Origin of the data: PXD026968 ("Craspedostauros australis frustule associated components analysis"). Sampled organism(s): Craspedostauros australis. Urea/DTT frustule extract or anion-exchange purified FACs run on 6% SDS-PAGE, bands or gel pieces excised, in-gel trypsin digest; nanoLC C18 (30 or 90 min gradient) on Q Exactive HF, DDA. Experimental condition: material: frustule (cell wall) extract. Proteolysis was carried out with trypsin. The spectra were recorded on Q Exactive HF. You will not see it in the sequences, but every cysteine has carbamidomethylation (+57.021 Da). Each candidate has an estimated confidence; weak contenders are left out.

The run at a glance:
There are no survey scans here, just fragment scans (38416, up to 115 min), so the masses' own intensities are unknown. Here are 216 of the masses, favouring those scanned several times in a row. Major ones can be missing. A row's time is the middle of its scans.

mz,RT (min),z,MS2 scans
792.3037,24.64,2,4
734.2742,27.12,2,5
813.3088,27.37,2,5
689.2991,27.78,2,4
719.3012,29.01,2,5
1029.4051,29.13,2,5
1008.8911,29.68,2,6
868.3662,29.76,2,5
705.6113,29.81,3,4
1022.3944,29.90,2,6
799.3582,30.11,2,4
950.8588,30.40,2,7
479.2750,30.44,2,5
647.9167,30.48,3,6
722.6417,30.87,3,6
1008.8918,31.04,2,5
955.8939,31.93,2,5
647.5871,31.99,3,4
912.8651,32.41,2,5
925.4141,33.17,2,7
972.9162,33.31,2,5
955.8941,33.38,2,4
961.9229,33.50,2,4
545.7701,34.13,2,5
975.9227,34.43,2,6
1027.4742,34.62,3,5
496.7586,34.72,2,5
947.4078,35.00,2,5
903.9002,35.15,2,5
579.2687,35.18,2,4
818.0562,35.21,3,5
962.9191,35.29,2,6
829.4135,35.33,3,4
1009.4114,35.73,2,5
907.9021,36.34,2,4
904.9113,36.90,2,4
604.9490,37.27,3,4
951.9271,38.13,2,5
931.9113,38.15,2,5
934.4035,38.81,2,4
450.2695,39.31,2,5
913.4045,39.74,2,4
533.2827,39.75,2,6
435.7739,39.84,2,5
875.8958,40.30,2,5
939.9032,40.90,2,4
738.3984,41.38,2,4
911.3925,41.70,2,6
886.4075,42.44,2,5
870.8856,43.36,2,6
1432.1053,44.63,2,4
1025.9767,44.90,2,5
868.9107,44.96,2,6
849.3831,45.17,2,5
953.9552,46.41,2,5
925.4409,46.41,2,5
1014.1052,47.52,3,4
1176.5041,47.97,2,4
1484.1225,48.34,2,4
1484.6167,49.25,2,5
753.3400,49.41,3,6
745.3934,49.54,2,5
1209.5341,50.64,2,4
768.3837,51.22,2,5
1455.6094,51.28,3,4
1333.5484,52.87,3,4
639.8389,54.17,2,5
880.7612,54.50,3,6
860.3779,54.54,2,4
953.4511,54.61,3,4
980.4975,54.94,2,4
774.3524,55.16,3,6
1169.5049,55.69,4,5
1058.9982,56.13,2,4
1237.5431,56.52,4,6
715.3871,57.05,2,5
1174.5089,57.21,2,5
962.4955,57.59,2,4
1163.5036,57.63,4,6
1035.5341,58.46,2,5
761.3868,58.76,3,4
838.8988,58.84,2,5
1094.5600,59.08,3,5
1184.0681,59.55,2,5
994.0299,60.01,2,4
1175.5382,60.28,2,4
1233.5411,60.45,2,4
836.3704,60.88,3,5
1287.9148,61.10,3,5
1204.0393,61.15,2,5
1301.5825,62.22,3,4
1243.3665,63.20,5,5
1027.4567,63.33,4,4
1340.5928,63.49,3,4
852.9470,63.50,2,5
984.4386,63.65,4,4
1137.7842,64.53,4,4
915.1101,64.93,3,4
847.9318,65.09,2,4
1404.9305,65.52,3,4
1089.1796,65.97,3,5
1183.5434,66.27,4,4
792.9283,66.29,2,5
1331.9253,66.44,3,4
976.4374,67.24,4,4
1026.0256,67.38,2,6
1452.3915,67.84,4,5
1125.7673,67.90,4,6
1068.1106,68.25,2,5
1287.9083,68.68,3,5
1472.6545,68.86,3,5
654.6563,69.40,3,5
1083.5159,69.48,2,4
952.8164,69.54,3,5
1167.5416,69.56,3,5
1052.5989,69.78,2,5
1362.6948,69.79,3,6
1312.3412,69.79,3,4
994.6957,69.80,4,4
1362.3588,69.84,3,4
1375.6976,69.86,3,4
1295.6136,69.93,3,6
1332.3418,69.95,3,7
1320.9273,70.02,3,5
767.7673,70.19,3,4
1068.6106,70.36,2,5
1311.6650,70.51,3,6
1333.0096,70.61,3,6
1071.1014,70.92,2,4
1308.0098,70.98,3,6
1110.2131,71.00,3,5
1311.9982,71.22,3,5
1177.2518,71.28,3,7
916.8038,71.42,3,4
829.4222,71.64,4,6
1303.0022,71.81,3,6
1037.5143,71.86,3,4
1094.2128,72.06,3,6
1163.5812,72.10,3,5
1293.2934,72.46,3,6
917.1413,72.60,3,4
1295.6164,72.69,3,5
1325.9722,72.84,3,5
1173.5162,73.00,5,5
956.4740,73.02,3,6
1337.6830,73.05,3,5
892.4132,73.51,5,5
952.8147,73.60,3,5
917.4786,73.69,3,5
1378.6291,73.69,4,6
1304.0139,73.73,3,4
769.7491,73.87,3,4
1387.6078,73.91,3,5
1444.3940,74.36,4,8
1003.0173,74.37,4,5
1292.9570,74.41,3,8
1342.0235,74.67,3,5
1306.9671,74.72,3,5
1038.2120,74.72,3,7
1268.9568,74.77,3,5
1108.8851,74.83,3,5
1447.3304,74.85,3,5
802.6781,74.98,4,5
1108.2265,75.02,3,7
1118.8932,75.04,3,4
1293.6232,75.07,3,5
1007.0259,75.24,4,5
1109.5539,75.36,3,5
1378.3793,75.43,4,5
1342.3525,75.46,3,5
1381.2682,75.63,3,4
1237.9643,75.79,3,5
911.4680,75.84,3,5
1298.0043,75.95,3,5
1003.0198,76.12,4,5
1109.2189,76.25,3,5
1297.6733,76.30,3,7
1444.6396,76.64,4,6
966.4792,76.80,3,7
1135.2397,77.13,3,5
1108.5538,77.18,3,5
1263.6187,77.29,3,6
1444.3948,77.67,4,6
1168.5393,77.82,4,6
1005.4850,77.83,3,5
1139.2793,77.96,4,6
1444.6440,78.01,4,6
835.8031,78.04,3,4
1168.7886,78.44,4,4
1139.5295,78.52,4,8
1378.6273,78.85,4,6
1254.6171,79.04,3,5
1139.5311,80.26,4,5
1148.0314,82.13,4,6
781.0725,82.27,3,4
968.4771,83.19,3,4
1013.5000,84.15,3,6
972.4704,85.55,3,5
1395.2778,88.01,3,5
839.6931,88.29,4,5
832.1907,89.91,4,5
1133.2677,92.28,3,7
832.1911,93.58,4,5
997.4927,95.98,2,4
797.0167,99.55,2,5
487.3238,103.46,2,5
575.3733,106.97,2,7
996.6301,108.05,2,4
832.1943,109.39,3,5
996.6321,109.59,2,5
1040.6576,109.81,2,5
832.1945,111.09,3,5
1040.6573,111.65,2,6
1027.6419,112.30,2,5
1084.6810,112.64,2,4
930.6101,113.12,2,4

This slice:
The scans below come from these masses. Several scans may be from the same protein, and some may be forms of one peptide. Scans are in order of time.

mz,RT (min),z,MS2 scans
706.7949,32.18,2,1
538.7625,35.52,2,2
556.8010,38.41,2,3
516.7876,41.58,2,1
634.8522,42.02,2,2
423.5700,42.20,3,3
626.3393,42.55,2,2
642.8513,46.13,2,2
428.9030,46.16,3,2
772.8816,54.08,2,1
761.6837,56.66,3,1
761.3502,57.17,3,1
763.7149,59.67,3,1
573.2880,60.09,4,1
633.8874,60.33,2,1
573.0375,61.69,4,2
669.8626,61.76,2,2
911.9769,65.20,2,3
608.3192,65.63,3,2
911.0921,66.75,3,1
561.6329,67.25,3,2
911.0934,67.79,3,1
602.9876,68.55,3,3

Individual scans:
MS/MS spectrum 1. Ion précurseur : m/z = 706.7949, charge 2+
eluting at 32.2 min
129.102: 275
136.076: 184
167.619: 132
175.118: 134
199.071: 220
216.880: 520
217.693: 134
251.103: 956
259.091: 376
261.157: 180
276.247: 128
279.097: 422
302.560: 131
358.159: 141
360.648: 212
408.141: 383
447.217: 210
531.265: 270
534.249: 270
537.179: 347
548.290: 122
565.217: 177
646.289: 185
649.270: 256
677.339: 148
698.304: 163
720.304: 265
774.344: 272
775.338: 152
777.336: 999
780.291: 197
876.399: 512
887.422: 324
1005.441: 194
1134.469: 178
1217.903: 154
Plausible peptides:
1) DYEEVGADSGENK (0.99)
Protein: Tubulin alpha chain (CAUS1442_LOCUS9479, A0A6T6GA52)
Explained peaks: 261.157: y2 +NK, 447.217: y4 +GE, 534.249: y5 +S, 649.270: y6 +D, 720.304: y7 +A, 777.336: y8 +G, 876.399: y9 +V, 1005.441: y10 +E, 1134.469: y11 +E, 279.097: b2 +DY, 408.141: b3 +E, 537.179: b4 +E, 129.102: y1-H2O, 251.103: a2, 259.091: internal-EE, 358.159: internal-EEV, 136.076: imm Y

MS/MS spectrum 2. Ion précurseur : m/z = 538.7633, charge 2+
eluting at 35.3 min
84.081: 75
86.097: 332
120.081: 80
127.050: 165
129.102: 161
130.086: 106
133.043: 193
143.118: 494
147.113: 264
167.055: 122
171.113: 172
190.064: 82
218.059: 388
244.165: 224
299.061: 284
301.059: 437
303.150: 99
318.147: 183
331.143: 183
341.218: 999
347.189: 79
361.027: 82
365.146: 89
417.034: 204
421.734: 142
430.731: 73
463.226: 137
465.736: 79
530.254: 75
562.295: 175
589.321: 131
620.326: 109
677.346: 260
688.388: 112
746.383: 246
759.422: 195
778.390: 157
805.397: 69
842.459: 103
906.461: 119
Plausible peptides:
1) CGINYQPPK (0.99)
Protein: Tubulin alpha chain (CAUS1442_LOCUS9479, A0A6T6GA52)
Explained peaks: 147.113: y1 +K, 244.165: y2 +P, 341.218: y3 +P, 746.383: y6 +NYQ, 218.059: b2 +CG, 331.143: b3 +I, 129.102: y1-H2O, 130.086: y1-NH3, 133.043: a1, 190.064: a2, 303.150: a3, 530.254: prec-NH3(2+), 143.118: internal-GI-CO, 171.113: internal-GI, 84.081: imm K-NH3, 86.097: imm L/I

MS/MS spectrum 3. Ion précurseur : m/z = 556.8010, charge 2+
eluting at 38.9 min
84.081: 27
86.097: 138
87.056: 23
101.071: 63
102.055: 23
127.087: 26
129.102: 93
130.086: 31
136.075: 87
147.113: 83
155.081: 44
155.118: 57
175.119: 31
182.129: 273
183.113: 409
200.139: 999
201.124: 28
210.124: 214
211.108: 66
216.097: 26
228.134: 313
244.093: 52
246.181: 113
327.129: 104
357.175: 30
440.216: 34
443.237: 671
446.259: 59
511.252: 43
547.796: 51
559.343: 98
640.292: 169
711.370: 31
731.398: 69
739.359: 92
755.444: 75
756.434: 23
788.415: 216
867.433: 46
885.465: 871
Plausible peptides:
1) QVPGGDLAEVK (0.99)
Protein: Tubulin alpha chain (CAUS1442_LOCUS9479, A0A6T6GA52)
Explained peaks: 147.113: y1 +K, 246.181: y2 +V, 446.259: y4 +AE, 559.343: y5 +L, 731.398: y7 +GD, 788.415: y8 +G, 885.465: y9 +P, 443.237: y9(2+), 228.134: b2 +QV, 129.102: y1-H2O, 130.086: y1-NH3, 210.124: b2-H2O, 211.108: b2-NH3, 101.071: a1, 200.139: a2, 547.796: prec-H2O(2+), 127.087: internal-PG-CO, 155.081: internal-PG, 327.129: internal-PGGD, 357.175: internal-GDLA, 440.216: internal-PGGDL, 511.252: internal-PGGDLA, 84.081: imm K-NH3, 86.097: imm L/I, 102.055: imm E

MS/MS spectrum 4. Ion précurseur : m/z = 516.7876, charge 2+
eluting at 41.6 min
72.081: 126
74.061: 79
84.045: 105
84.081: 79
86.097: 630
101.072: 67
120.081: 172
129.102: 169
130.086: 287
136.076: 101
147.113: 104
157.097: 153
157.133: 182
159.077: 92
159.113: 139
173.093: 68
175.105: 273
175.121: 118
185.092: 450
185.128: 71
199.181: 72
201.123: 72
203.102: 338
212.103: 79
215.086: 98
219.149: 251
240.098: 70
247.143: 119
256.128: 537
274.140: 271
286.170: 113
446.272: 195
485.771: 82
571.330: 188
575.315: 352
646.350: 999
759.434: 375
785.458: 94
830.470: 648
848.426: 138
Plausible peptides:
1) TTAIAEALSR (0.99)
Protein: Tubulin alpha chain (CAUS1442_LOCUS9479, A0A6T6GA52)
Explained peaks: 175.121: y1 +R, 446.272: y4 +ALS, 575.315: y5 +E, 646.350: y6 +A, 759.434: y7 +I, 830.470: y8 +A, 203.102: b2 +TT, 274.140: b3 +A, 185.092: b2-H2O, 256.128: b3-H2O, 74.061: a1, 175.105: a2, 157.133: internal-AI-CO, 173.093: internal-TA, 185.128: internal-AI, 201.123: internal-LS, 84.045: imm E-H2O, 86.097: imm L/I

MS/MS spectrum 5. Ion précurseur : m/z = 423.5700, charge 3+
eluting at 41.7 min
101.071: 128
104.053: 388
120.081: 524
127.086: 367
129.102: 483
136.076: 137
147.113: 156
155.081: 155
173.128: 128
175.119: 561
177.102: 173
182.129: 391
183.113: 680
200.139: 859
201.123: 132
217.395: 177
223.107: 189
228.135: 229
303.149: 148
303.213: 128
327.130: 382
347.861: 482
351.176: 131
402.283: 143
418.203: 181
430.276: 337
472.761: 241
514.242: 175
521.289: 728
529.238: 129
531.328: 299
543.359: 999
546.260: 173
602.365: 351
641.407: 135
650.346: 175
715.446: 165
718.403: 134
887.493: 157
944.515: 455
Relative to scan 3, the neutral mass is about 156.10 Da heavier. Recurring here: scan 3's b2. Moved by the same mass: that scan's y1 to 303.213 (y2 here), y2 to 402.283 (y3 here), y4 to 602.365 (y5 here), y5 to 715.446 (y6 here), y7 to 887.493 (y8 here).
Plausible peptides:
1) QVPGGDLAEVKR (0.99)
Protein: Tubulin alpha chain (CAUS1442_LOCUS9479, A0A6T6GA52)
Explained peaks: 175.119: y1 +R, 303.213: y2 +K, 402.283: y3 +V, 531.328: y4 +E, 602.365: y5 +A, 715.446: y6 +L, 887.493: y8 +GD, 944.515: y9 +G, 472.761: y9(2+), 521.289: y10(2+) +P, 347.861: y10(3+), 228.135: b2 +QV, 101.071: a1, 200.139: a2, 327.130: internal-PGGD

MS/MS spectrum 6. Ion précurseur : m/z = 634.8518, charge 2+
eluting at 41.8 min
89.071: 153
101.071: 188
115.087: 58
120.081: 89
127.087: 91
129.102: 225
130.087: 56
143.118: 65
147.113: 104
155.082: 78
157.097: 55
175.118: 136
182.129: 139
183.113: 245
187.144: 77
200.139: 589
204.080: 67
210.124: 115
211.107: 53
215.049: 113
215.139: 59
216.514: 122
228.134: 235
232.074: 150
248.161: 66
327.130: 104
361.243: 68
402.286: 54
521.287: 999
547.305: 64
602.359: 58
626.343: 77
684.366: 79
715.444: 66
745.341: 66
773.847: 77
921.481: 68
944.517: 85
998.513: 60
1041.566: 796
Same neutral mass as scan 5, in a different charge state and at about the same time. Shared peaks include scan 5's b2, y1, y3, y5, y6, y9 and y10(2+).
Plausible peptides:
1) QVPGGDLAEVKR (0.99)
Protein: Tubulin alpha chain (CAUS1442_LOCUS9479, A0A6T6GA52)
Explained peaks: 175.118: y1 +R, 402.286: y3 +VK, 602.359: y5 +AE, 715.444: y6 +L, 944.517: y9 +GGD, 1041.566: y10 +P, 521.287: y10(2+), 228.134: b2 +QV, 210.124: b2-H2O, 211.107: b2-NH3, 101.071: a1, 200.139: a2, 626.343: prec-NH3(2+), 127.087: internal-PG-CO, 155.082: internal-PG, 327.130: internal-PGGD

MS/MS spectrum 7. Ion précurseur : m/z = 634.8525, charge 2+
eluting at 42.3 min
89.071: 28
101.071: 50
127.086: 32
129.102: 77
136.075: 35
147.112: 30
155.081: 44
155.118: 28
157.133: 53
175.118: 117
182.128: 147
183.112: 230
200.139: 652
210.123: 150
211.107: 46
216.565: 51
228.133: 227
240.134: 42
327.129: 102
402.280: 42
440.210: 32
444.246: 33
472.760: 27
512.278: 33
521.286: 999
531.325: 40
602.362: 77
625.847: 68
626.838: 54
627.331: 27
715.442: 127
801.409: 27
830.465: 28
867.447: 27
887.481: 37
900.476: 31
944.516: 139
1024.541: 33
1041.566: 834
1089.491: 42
The same precursor as scan 6. Shared peaks include scan 6's b2, y1, y3, y5, y6, y9, y10 and y10(2+).
Plausible peptides:
1) QVPGGDLAEVKR (0.99)
Protein: Tubulin alpha chain (CAUS1442_LOCUS9479, A0A6T6GA52)
Explained peaks: 175.118: y1 +R, 402.280: y3 +VK, 531.325: y4 +E, 602.362: y5 +A, 715.442: y6 +L, 830.465: y7 +D, 887.481: y8 +G, 444.246: y8(2+), 944.516: y9 +G, 472.760: y9(2+), 1041.566: y10 +P, 521.286: y10(2+), 228.133: b2 +QV, 1024.541: y10-NH3, 512.278: y10-H2O(2+), 210.123: b2-H2O, 211.107: b2-NH3, 101.071: a1, 200.139: a2, 625.847: prec-H2O(2+), 127.086: internal-PG-CO, 155.081: internal-PG, 327.129: internal-PGGD, 440.210: internal-PGGDL

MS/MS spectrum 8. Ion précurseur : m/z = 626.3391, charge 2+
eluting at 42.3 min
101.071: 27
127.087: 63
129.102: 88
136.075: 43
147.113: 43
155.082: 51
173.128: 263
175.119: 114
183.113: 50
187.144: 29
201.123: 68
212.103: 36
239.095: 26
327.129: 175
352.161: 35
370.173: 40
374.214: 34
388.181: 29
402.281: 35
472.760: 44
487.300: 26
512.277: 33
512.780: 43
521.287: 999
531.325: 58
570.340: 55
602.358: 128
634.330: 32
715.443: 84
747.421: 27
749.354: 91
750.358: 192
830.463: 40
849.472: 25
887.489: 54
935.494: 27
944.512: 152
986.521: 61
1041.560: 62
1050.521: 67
Against scan 5, the neutral mass is about 17.02 Da lighter. Recurring here: scan 5's y3, y4, y5, y6, y8, y9, y9(2+) and y10(2+).
Plausible peptides:
1) (-17.03)-QVPGGDLAEVKR (0.99)
Protein: Tubulin alpha chain (CAUS1442_LOCUS9479, A0A6T6GA52)
Explained peaks: 175.119: y1 +R, 402.281: y3 +VK, 531.325: y4 +E, 602.358: y5 +A, 715.443: y6 +L, 830.463: y7 +D, 887.489: y8 +G, 944.512: y9 +G, 472.760: y9(2+), 1041.560: y10 +P, 521.287: y10(2+), 512.277: y10-H2O(2+), 512.780: y10-NH3(2+), 183.113: a2, 127.087: internal-PG-CO, 155.082: internal-PG, 212.103: internal-PGG, 327.129: internal-PGGD, 101.071: imm Q

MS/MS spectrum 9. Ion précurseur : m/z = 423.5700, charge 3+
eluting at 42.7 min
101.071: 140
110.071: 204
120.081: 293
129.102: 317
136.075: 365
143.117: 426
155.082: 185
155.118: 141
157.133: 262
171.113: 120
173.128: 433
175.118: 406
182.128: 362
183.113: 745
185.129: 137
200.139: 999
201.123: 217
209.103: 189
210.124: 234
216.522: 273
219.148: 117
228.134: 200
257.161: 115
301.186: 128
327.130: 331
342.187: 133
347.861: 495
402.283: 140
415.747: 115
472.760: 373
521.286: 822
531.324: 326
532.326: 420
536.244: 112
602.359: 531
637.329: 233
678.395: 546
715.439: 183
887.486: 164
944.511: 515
The same precursor as scan 5. The peaks in common include scan 5's y4, y5, y6, y8, y9, y9(2+), y10(2+) and y10(3+).
Plausible peptides:
1) QVPGGDLAEVKR (0.99)
Protein: Tubulin alpha chain (CAUS1442_LOCUS9479, A0A6T6GA52)
Explained peaks: 175.118: y1 +R, 402.283: y3 +VK, 531.324: y4 +E, 602.359: y5 +A, 715.439: y6 +L, 887.486: y8 +GD, 944.511: y9 +G, 472.760: y9(2+), 521.286: y10(2+) +P, 347.861: y10(3+), 228.134: b2 +QV, 257.161: y4-H2O(2+), 210.124: b2-H2O, 536.244: b6-H2O, 101.071: a1, 200.139: a2, 155.082: internal-PG, 157.133: internal-LA-CO, 185.129: internal-LA, 327.130: internal-PGGD

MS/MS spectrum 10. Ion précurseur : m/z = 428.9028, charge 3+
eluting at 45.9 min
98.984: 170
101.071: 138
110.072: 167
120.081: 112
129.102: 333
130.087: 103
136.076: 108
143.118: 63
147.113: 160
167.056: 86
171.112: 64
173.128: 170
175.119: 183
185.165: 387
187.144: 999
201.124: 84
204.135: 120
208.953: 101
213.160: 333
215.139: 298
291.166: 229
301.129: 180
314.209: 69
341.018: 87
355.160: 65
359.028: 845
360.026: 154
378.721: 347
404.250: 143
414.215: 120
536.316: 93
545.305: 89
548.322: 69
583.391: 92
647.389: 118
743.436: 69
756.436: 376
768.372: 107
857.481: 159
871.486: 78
Plausible peptides:
1) LYHPEQIISGK (0.99)
Protein: Tubulin alpha chain (CAUS1442_LOCUS9479, A0A6T6GA52)
Explained peaks: 147.113: y1 +K, 204.135: y2 +G, 291.166: y3 +S, 404.250: y4 +I, 871.486: y8, 414.215: b3 +LYH, 768.372: b6 +PEQ, 129.102: y1-H2O, 130.087: y1-NH3, 756.436: y7-H2O, 378.721: y7-H2O(2+), 314.209: internal-IIS, 355.160: internal-PEQ, 101.071: imm Q, 110.072: imm H, 136.076: imm Y

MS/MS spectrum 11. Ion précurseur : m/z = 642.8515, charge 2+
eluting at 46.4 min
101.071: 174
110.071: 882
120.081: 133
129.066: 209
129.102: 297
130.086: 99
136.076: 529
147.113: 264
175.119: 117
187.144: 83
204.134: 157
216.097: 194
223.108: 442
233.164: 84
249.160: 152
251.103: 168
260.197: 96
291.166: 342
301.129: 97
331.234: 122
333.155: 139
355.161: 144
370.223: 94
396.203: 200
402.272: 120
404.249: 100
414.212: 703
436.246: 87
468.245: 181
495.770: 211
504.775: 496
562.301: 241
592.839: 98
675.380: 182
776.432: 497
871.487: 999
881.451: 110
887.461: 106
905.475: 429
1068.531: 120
Same neutral mass as scan 10, in a different charge state and at about the same time. Recurring here: scan 10's b3, y1, y2, y3, y4 and y8.
Plausible peptides:
1) LYHPEQIISGK (0.99)
Protein: Tubulin alpha chain (CAUS1442_LOCUS9479, A0A6T6GA52)
Explained peaks: 147.113: y1 +K, 204.134: y2 +G, 291.166: y3 +S, 404.249: y4 +I, 871.487: y8, 436.246: y8(2+), 504.775: y9(2+) +H, 414.212: b3 +LYH, 881.451: b7, 129.102: y1-H2O, 130.086: y1-NH3, 495.770: y9-H2O(2+), 396.203: b3-H2O, 249.160: a2, 301.129: internal-YH, 355.161: internal-PEQ, 468.245: internal-PEQI, 101.071: imm Q, 110.071: imm H, 136.076: imm Y

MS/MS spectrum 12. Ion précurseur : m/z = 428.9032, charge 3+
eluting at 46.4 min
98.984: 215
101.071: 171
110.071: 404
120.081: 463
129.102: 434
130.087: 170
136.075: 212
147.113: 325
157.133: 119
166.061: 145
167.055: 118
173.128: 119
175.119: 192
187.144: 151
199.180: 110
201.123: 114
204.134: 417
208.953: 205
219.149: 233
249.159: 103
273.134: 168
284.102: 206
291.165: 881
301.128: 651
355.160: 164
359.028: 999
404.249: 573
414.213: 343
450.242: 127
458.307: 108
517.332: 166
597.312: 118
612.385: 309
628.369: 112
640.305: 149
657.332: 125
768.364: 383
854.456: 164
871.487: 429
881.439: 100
Same neutral mass as scan 11, at another charge and at about the same time. Shared peaks include scan 11's b3, b7, y1, y2, y3, y4 and y8.
Plausible peptides:
1) LYHPEQIISGK (0.99)
Protein: Tubulin alpha chain (CAUS1442_LOCUS9479, A0A6T6GA52)
Explained peaks: 147.113: y1 +K, 204.134: y2 +G, 291.165: y3 +S, 404.249: y4 +I, 517.332: y5 +I, 871.487: y8 +PEQ, 414.213: b3 +LYH, 640.305: b5 +PE, 768.364: b6 +Q, 881.439: b7 +I, 129.102: y1-H2O, 130.087: y1-NH3, 628.369: y6-NH3, 854.456: y8-NH3, 249.159: a2, 173.128: internal-IS-CO, 201.123: internal-IS, 273.134: internal-YH-CO, 301.128: internal-YH, 355.160: internal-PEQ, 101.071: imm Q, 110.071: imm H, 136.075: imm Y

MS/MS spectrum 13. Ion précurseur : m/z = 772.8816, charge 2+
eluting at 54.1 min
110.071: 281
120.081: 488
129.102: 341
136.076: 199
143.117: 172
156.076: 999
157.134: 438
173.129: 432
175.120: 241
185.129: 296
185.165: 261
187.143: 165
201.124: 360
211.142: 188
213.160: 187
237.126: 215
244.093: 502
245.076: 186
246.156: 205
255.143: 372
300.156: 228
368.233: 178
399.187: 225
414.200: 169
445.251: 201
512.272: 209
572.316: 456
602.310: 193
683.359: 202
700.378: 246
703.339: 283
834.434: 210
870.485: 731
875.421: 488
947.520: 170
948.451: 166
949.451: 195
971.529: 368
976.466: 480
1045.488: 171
Plausible peptides:
1) LADNCTGLQGFLVH (0.99)
Protein: Tubulin alpha chain (CAUS1442_LOCUS9479, A0A6T6GA52)
Explained peaks: 156.076: y1 +H, 255.143: y2 +V, 368.233: y3 +L, 572.316: y5 +GF, 700.378: y6 +Q, 870.485: y8 +GL, 971.529: y9 +T, 185.129: b2 +LA, 300.156: b3 +D, 414.200: b4 +N, 683.359: y6-NH3, 157.134: a2, 185.165: internal-LV-CO, 213.160: internal-LV, 110.071: imm H, 120.081: imm F

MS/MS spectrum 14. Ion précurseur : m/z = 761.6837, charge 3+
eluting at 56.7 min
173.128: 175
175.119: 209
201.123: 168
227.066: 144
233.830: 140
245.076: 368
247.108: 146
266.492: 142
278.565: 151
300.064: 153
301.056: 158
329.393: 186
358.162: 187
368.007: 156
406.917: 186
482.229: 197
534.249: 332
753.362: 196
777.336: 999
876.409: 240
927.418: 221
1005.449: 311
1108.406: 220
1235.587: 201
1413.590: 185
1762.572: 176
Plausible peptides:
1) EDLAALEKDYEEVGADSGENK at M+1 (0.90)
Protein: Tubulin alpha chain (CAUS1442_LOCUS9479, A0A6T6GA52)
Explained peaks: 534.249: y5, 777.336: y8 +GAD, 876.409: y9 +V, 1005.449: y10 +E, 927.418: y17(2+), 245.076: b2 +ED, 358.162: b3 +L, 753.362: b13(2+), 227.066: b2-H2O, 482.229: b5-H2O

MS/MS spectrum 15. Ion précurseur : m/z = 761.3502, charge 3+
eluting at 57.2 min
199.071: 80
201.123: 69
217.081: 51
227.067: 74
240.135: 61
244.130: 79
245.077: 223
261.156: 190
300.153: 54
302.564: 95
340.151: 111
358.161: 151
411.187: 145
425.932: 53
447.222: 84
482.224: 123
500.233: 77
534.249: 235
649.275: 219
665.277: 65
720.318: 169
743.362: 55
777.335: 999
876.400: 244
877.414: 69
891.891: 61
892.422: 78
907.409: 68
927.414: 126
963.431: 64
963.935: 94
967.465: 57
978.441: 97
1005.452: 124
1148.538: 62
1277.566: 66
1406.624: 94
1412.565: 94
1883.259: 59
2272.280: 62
Against scan 1, this peptide measures about 869.45 Da heavier. Recurring here: scan 1's y2, y4, y5, y6, y7, y8, y9 and y10. Shifted by that mass: that scan's b2 to 1148.538 (b10 here), b3 to 1277.566 (b11 here), b4 to 1406.624 (b12 here).
Plausible peptides:
1) EDLAALEKDYEEVGADSGENK (0.99)
Protein: Tubulin alpha chain (CAUS1442_LOCUS9479, A0A6T6GA52)
Explained peaks: 261.156: y2 +NK, 447.222: y4 +GE, 534.249: y5 +S, 649.275: y6 +D, 720.318: y7 +A, 777.335: y8 +G, 876.400: y9 +V, 1005.452: y10 +E, 1412.565: y13 +DYE, 891.891: y16(2+) +LEK, 927.414: y17(2+) +A, 245.077: b2 +ED, 358.161: b3 +L, 500.233: b5 +AA, 1148.538: b10, 1277.566: b11 +E, 1406.624: b12 +E, 244.130: y2-NH3, 227.067: b2-H2O, 340.151: b3-H2O, 411.187: b4-H2O, 482.224: b5-H2O, 967.465: b9-H2O, 217.081: a2, 300.153: internal-DLA

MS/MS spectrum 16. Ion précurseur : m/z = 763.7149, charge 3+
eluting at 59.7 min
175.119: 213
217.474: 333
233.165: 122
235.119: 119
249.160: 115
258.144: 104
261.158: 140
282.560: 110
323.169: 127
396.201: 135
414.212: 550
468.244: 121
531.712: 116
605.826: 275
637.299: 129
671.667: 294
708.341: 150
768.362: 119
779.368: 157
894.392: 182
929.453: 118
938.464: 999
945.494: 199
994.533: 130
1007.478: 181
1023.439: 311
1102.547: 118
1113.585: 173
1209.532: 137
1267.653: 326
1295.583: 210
Compared with scan 11, this peptide measures about 1004.43 Da heavier. Shared peaks include scan 11's b3. Shifted by that mass, divided by the ion's charge: scan 11's y3 to 1295.583 (y12 here), y8(2+) to 938.464 (y17(2+) here).
Plausible peptides:
1) LYHPEQIISGKEDAANNYAR (0.90)
Protein: Tubulin alpha chain (CAUS1442_LOCUS9479, A0A6T6GA52)
Explained peaks: 175.119: y1 +R, 637.299: y5, 708.341: y6 +A, 779.368: y7 +A, 894.392: y8 +D, 1023.439: y9 +E, 1295.583: y12 +SGK, 938.464: y17(2+), 414.212: b3 +LYH, 768.362: b6 +PEQ, 994.533: b8 +II, 929.453: y17-H2O(2+), 396.201: b3-H2O, 249.160: a2, 235.119: internal-HP, 258.144: internal-KE, 468.244: internal-PEQI

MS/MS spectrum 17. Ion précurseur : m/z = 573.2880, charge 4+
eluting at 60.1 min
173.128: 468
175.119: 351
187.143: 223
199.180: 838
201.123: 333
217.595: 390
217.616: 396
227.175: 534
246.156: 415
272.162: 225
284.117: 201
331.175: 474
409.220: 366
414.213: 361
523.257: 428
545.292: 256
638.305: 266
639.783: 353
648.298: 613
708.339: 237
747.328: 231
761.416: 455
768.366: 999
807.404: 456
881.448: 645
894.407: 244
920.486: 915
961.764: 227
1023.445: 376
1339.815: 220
Plausible peptides:
1) LYHPEQIISGKEDAANNYAR at M+1 (0.99)
Protein: Tubulin alpha chain (CAUS1442_LOCUS9479, A0A6T6GA52)
Explained peaks: 175.119: y1 +R, 246.156: y2 +A, 409.220: y3 +Y, 523.257: y4 +N, 708.339: y6 +AN, 894.407: y8 +DA, 1023.445: y9 +E, 648.298: y12(2+) +SGK, 414.213: b3 +LYH, 768.366: b6 +PEQ, 881.448: b7 +I, 639.783: y12-NH3(2+), 173.128: internal-IS-CO, 199.180: internal-II-CO, 201.123: internal-IS, 227.175: internal-II

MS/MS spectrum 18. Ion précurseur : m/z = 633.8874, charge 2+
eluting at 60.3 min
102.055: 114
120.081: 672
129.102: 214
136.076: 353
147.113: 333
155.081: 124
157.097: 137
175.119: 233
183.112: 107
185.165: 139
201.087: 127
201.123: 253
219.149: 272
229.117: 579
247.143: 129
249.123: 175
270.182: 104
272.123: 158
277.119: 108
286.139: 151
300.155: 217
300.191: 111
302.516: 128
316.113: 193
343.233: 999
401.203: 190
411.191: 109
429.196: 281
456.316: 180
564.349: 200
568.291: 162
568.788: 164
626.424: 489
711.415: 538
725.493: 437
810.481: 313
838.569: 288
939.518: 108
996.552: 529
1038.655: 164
Plausible peptides:
1) LDAELVGLLPVK (0.99)
Protein: Clathrin light chain (CAUS1442_LOCUS10656, A0A7R9WYY1)
Explained peaks: 147.113: y1 +K, 343.233: y3 +PV, 456.316: y4 +L, 626.424: y6 +GL, 725.493: y7 +V, 838.569: y8 +L, 1038.655: y10 +AE, 229.117: b2 +LD, 300.155: b3 +A, 429.196: b4 +E, 129.102: y1-H2O, 411.191: b4-H2O, 201.123: a2, 401.203: a4, 157.097: internal-VG, 201.087: internal-AE, 270.182: internal-LVG, 316.113: internal-DAE, 102.055: imm E

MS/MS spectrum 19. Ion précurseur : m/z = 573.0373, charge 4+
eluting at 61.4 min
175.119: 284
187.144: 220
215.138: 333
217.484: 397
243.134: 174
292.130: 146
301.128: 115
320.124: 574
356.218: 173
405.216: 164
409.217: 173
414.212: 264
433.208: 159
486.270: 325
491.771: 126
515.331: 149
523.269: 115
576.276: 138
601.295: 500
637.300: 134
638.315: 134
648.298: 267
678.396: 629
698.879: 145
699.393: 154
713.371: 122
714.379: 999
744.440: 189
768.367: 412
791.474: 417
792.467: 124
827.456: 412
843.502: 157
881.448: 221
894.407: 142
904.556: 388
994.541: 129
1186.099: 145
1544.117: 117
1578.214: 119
Same neutral mass as scan 16, in a different charge state, but 2 min later. The peaks in common include scan 16's b3, b6, b8, y1, y5 and y8.
Plausible peptides:
1) LYHPEQIISGKEDAANNYAR (0.99)
Protein: Tubulin alpha chain (CAUS1442_LOCUS9479, A0A6T6GA52)
Explained peaks: 175.119: y1 +R, 409.217: y3 +YA, 523.269: y4 +N, 637.300: y5 +N, 894.407: y8 +DAA, 576.276: y10(2+) +KE, 648.298: y12(2+) +SG, 414.212: b3 +LYH, 768.367: b6 +PEQ, 881.448: b7 +I, 994.541: b8 +I

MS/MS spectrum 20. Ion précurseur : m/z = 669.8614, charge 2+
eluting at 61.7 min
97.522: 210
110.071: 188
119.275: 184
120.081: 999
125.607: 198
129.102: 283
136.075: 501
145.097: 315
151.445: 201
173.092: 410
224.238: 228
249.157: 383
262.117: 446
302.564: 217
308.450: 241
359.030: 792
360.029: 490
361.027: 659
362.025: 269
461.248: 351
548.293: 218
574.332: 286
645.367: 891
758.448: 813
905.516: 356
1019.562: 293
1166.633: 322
Plausible peptides:
1) TAFNFLALAASGR (0.99)
Protein: Peptidyl-prolyl cis-trans isomerase (CAUS1442_LOCUS6920, A0A7R9WTF5)
Explained peaks: 461.248: y5, 574.332: y6 +L, 645.367: y7 +A, 758.448: y8 +L, 905.516: y9 +F, 1019.562: y10 +N, 1166.633: y11 +F, 173.092: b2 +TA, 145.097: a2, 262.117: internal-FN, 120.081: imm F

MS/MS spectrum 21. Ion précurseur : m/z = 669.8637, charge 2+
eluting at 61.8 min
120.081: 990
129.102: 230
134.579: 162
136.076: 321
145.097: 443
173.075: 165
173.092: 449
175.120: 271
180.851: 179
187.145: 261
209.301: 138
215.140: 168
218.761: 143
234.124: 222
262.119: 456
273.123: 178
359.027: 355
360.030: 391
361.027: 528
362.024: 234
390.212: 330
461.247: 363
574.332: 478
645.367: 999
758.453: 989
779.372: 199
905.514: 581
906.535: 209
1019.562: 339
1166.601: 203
Same precursor as scan 20 and at about the same time. Shared peaks include that scan's b2, y5, y6, y7, y8, y9 and y10.
Plausible peptides:
1) TAFNFLALAASGR (0.99)
Protein: Peptidyl-prolyl cis-trans isomerase (CAUS1442_LOCUS6920, A0A7R9WTF5)
Explained peaks: 175.120: y1 +R, 390.212: y4 +ASG, 461.247: y5 +A, 574.332: y6 +L, 645.367: y7 +A, 758.453: y8 +L, 905.514: y9 +F, 1019.562: y10 +N, 173.092: b2 +TA, 145.097: a2, 234.124: internal-FN-CO, 262.119: internal-FN, 120.081: imm F

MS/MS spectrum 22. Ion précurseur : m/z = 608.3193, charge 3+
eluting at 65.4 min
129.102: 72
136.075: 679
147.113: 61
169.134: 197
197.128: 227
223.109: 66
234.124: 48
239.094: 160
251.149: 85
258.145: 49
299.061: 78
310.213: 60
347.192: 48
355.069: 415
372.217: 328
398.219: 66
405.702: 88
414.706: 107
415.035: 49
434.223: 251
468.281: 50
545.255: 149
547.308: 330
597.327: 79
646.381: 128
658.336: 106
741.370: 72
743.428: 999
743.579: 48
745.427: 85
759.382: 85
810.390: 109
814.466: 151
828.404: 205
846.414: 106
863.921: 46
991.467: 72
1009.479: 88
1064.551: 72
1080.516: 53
Plausible peptides:
1) IHFM(+15.99)LTSYAPVISAEK (0.99)
Protein: Tubulin alpha chain (CAUS1442_LOCUS9479, A0A6T6GA52)
Explained peaks: 147.113: y1 +K, 347.192: y3 +AE, 434.223: y4 +S, 547.308: y5 +I, 646.381: y6 +V, 743.428: y7 +P, 372.217: y7(2+), 814.466: y8 +A, 1064.551: y10 +SY, 251.149: b2 +IH, 398.219: b3 +F, 545.255: b4 +M(+15.99), 658.336: b5 +L, 759.382: b6 +T, 846.414: b7 +S, 1009.479: b8 +Y, 1080.516: b9 +A, 129.102: y1-H2O, 258.145: y2-H2O, 741.370: b6-H2O, 828.404: b7-H2O, 414.706: b7-H2O(2+), 991.467: b8-H2O, 169.134: internal-PV-CO, 197.128: internal-PV, 310.213: internal-PVI, 468.281: internal-PVISA, 597.327: internal-PVISAE, 136.075: imm Y

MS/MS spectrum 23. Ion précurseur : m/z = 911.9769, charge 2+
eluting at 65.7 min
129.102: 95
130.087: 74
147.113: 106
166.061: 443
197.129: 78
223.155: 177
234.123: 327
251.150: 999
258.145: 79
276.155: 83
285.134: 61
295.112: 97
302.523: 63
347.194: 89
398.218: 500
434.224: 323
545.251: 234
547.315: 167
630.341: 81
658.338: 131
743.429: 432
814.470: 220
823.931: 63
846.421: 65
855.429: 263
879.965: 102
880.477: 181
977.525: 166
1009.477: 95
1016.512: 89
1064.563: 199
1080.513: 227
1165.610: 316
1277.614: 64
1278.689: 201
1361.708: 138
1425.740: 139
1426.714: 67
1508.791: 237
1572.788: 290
Same neutral mass as scan 22, in a different charge state and at about the same time. Recurring here: scan 22's b9, y1, y3, y4, y5, y7, y8 and y10.
Plausible peptides:
1) IHFM(+15.99)LTSYAPVISAEK (0.99)
Protein: Tubulin alpha chain (CAUS1442_LOCUS9479, A0A6T6GA52)
Explained peaks: 147.113: y1 +K, 276.155: y2 +E, 347.194: y3 +A, 434.224: y4 +S, 547.315: y5 +I, 743.429: y7 +PV, 814.470: y8 +A, 977.525: y9 +Y, 1064.563: y10 +S, 1165.610: y11 +T, 1278.689: y12 +L, 1425.740: y13 +M(+15.99), 1572.788: y14 +F, 855.429: y15(2+) +H, 251.150: b2 +IH, 398.218: b3 +F, 545.251: b4 +M(+15.99), 658.338: b5 +L, 846.421: b7 +TS, 1009.477: b8 +Y, 1080.513: b9 +A, 129.102: y1-H2O, 130.087: y1-NH3, 258.145: y2-H2O, 1508.791: y14-CH4SO, 223.155: a2, 630.341: a5, 197.129: internal-PV, 285.134: internal-HF, 295.112: internal-FM(+15.99)

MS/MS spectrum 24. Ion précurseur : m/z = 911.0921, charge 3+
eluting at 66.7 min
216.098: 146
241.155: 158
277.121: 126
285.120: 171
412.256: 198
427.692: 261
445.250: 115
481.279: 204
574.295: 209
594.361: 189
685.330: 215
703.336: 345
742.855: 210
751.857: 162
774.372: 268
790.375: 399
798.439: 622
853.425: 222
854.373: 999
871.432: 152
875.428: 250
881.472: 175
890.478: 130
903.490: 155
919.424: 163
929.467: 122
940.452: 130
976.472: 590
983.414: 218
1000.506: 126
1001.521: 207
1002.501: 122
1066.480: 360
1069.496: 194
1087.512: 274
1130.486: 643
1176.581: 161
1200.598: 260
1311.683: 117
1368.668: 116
Plausible peptides:
1) AFHESLSVSEITNSVFEPTNM(+15.99)M(+15.99)TK (0.90)
Protein: Tubulin alpha chain (CAUS1442_LOCUS9479, A0A6T6GA52)
Explained peaks: 854.373: y7, 427.692: y7(2+), 983.414: y8 +E, 1130.486: y9 +F, 685.330: b6, 871.432: b8 +SV, 1087.512: b10 +SE, 1200.598: b11 +I, 751.857: b14(2+) +TNS, 790.375: y7-CH4SO, 919.424: y8-CH4SO, 853.425: b8-H2O, 940.452: b9-H2O, 1069.496: b10-H2O, 742.855: b14-H2O(2+)

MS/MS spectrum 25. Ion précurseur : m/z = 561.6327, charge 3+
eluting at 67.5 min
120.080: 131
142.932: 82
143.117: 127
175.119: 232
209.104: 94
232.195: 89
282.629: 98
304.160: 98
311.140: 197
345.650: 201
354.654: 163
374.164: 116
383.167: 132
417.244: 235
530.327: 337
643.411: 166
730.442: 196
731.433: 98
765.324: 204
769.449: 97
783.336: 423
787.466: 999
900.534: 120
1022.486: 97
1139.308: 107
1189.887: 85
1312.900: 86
Plausible peptides:
1) HATGGGTGSGLGSLLLER (0.99)
Protein: Tubulin alpha chain (CAUS1442_LOCUS9479, A0A6T6GA52)
Explained peaks: 175.119: y1 +R, 304.160: y2 +E, 417.244: y3 +L, 530.327: y4 +L, 643.411: y5 +L, 730.442: y6 +S, 787.466: y7 +G, 209.104: b2 +HA, 783.336: b10, 769.449: y7-H2O, 282.629: b7-H2O(2+), 311.140: b8-H2O(2+), 354.654: b9-H2O(2+), 765.324: b10-H2O, 383.167: b10-H2O(2+)

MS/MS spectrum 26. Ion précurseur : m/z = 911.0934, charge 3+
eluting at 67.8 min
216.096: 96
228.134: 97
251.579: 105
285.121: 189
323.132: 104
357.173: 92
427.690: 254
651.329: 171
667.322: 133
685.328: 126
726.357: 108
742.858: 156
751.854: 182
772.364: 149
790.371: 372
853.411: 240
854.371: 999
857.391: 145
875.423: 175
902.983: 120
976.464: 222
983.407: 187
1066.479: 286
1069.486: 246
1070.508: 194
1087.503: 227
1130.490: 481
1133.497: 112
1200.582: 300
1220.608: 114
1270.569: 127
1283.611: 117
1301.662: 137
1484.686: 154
Same precursor as scan 24. Shared peaks include that scan's b6, b10, b11, b14(2+), y7, y7(2+), y8 and y9.
Plausible peptides:
1) AFHESLSVSEITNSVFEPTNM(+15.99)M(+15.99)TK (0.90)
Protein: Tubulin alpha chain (CAUS1442_LOCUS9479, A0A6T6GA52)
Explained peaks: 854.371: y7, 427.690: y7(2+), 983.407: y8 +E, 1130.490: y9 +F, 685.328: b6, 772.364: b7 +S, 1087.503: b10 +VSE, 1200.582: b11 +I, 1301.662: b12 +T, 651.329: b12(2+), 751.854: b14(2+) +NS, 790.371: y7-CH4SO, 1066.479: y9-CH4SO, 667.322: b6-H2O, 853.411: b8-H2O, 1069.486: b10-H2O, 1283.611: b12-H2O, 1484.686: b14-H2O, 742.858: b14-H2O(2+), 216.096: internal-TN

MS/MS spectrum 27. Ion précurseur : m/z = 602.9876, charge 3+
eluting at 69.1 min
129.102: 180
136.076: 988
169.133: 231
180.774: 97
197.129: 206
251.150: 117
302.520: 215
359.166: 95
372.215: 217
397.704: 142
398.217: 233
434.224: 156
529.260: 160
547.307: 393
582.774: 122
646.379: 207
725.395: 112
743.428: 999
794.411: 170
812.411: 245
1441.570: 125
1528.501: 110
Relative to scan 22, the neutral mass is about 16.00 Da lighter. Shared peaks include scan 22's b2, b3, y4, y5, y6, y7 and y7(2+). Moved by the same mass: that scan's b4 to 529.260.
Plausible peptides:
1) IHFMLTSYAPVISAEK (0.90)
Protein: Tubulin alpha chain (CAUS1442_LOCUS9479, A0A6T6GA52)
Explained peaks: 434.224: y4, 547.307: y5 +I, 646.379: y6 +V, 743.428: y7 +P, 372.215: y7(2+), 251.150: b2 +IH, 398.217: b3 +F, 529.260: b4 +M, 129.102: y1-H2O, 812.411: b7-H2O, 169.133: internal-PV-CO, 197.129: internal-PV, 136.076: imm Y

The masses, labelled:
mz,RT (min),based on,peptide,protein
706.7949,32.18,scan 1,DYEEVGADSGENK,Tubulin alpha chain (A0A6T6GA52)
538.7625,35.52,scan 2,CGINYQPPK,Tubulin alpha chain (A0A6T6GA52)
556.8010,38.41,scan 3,QVPGGDLAEVK,Tubulin alpha chain (A0A6T6GA52)
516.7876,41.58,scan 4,TTAIAEALSR,Tubulin alpha chain (A0A6T6GA52)
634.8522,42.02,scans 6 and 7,QVPGGDLAEVKR,Tubulin alpha chain (A0A6T6GA52)
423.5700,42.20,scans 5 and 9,QVPGGDLAEVKR,Tubulin alpha chain (A0A6T6GA52)
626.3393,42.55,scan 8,(-17.03)-QVPGGDLAEVKR,Tubulin alpha chain (A0A6T6GA52)
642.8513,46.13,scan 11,LYHPEQIISGK,Tubulin alpha chain (A0A6T6GA52)
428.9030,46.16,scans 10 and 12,LYHPEQIISGK,Tubulin alpha chain (A0A6T6GA52)
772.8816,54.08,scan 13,LADNCTGLQGFLVH,Tubulin alpha chain (A0A6T6GA52)
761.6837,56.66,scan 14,EDLAALEKDYEEVGADSGENK at M+1,Tubulin alpha chain (A0A6T6GA52)
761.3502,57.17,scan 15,EDLAALEKDYEEVGADSGENK,Tubulin alpha chain (A0A6T6GA52)
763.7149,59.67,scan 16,LYHPEQIISGKEDAANNYAR,Tubulin alpha chain (A0A6T6GA52)
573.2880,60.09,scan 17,LYHPEQIISGKEDAANNYAR at M+1,Tubulin alpha chain (A0A6T6GA52)
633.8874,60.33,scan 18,LDAELVGLLPVK,Clathrin light chain (A0A7R9WYY1)
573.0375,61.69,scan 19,LYHPEQIISGKEDAANNYAR,Tubulin alpha chain (A0A6T6GA52)
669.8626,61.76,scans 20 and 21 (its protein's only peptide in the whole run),TAFNFLALAASGR,Peptidyl-prolyl cis-trans isomerase (A0A7R9WTF5) (rests on one peptide)
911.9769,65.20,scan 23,IHFM(+15.99)LTSYAPVISAEK,Tubulin alpha chain (A0A6T6GA52)
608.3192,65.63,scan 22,IHFM(+15.99)LTSYAPVISAEK,Tubulin alpha chain (A0A6T6GA52)
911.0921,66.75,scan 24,AFHESLSVSEITNSVFEPTNM(+15.99)M(+15.99)TK,Tubulin alpha chain (A0A6T6GA52)
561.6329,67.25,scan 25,HATGGGTGSGLGSLLLER,Tubulin alpha chain (A0A6T6GA52)
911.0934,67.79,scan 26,AFHESLSVSEITNSVFEPTNM(+15.99)M(+15.99)TK,Tubulin alpha chain (A0A6T6GA52)
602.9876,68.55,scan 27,IHFMLTSYAPVISAEK,Tubulin alpha chain (A0A6T6GA52)

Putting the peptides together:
- Scans 1, 2, 3, 4, 5, 6, 7, 8, 9, 10, 11, 12, 13, 14, 15, 16, 17, 19, 22, 23, 24, 25, 26 and 27: 12 peptides of Tubulin alpha chain (CAUS1442_LOCUS9479, A0A6T6GA52). These scans cover residues 6-25, 45-76, 185-224, 273-293, 301-310 and 343-363 of its 371 residues.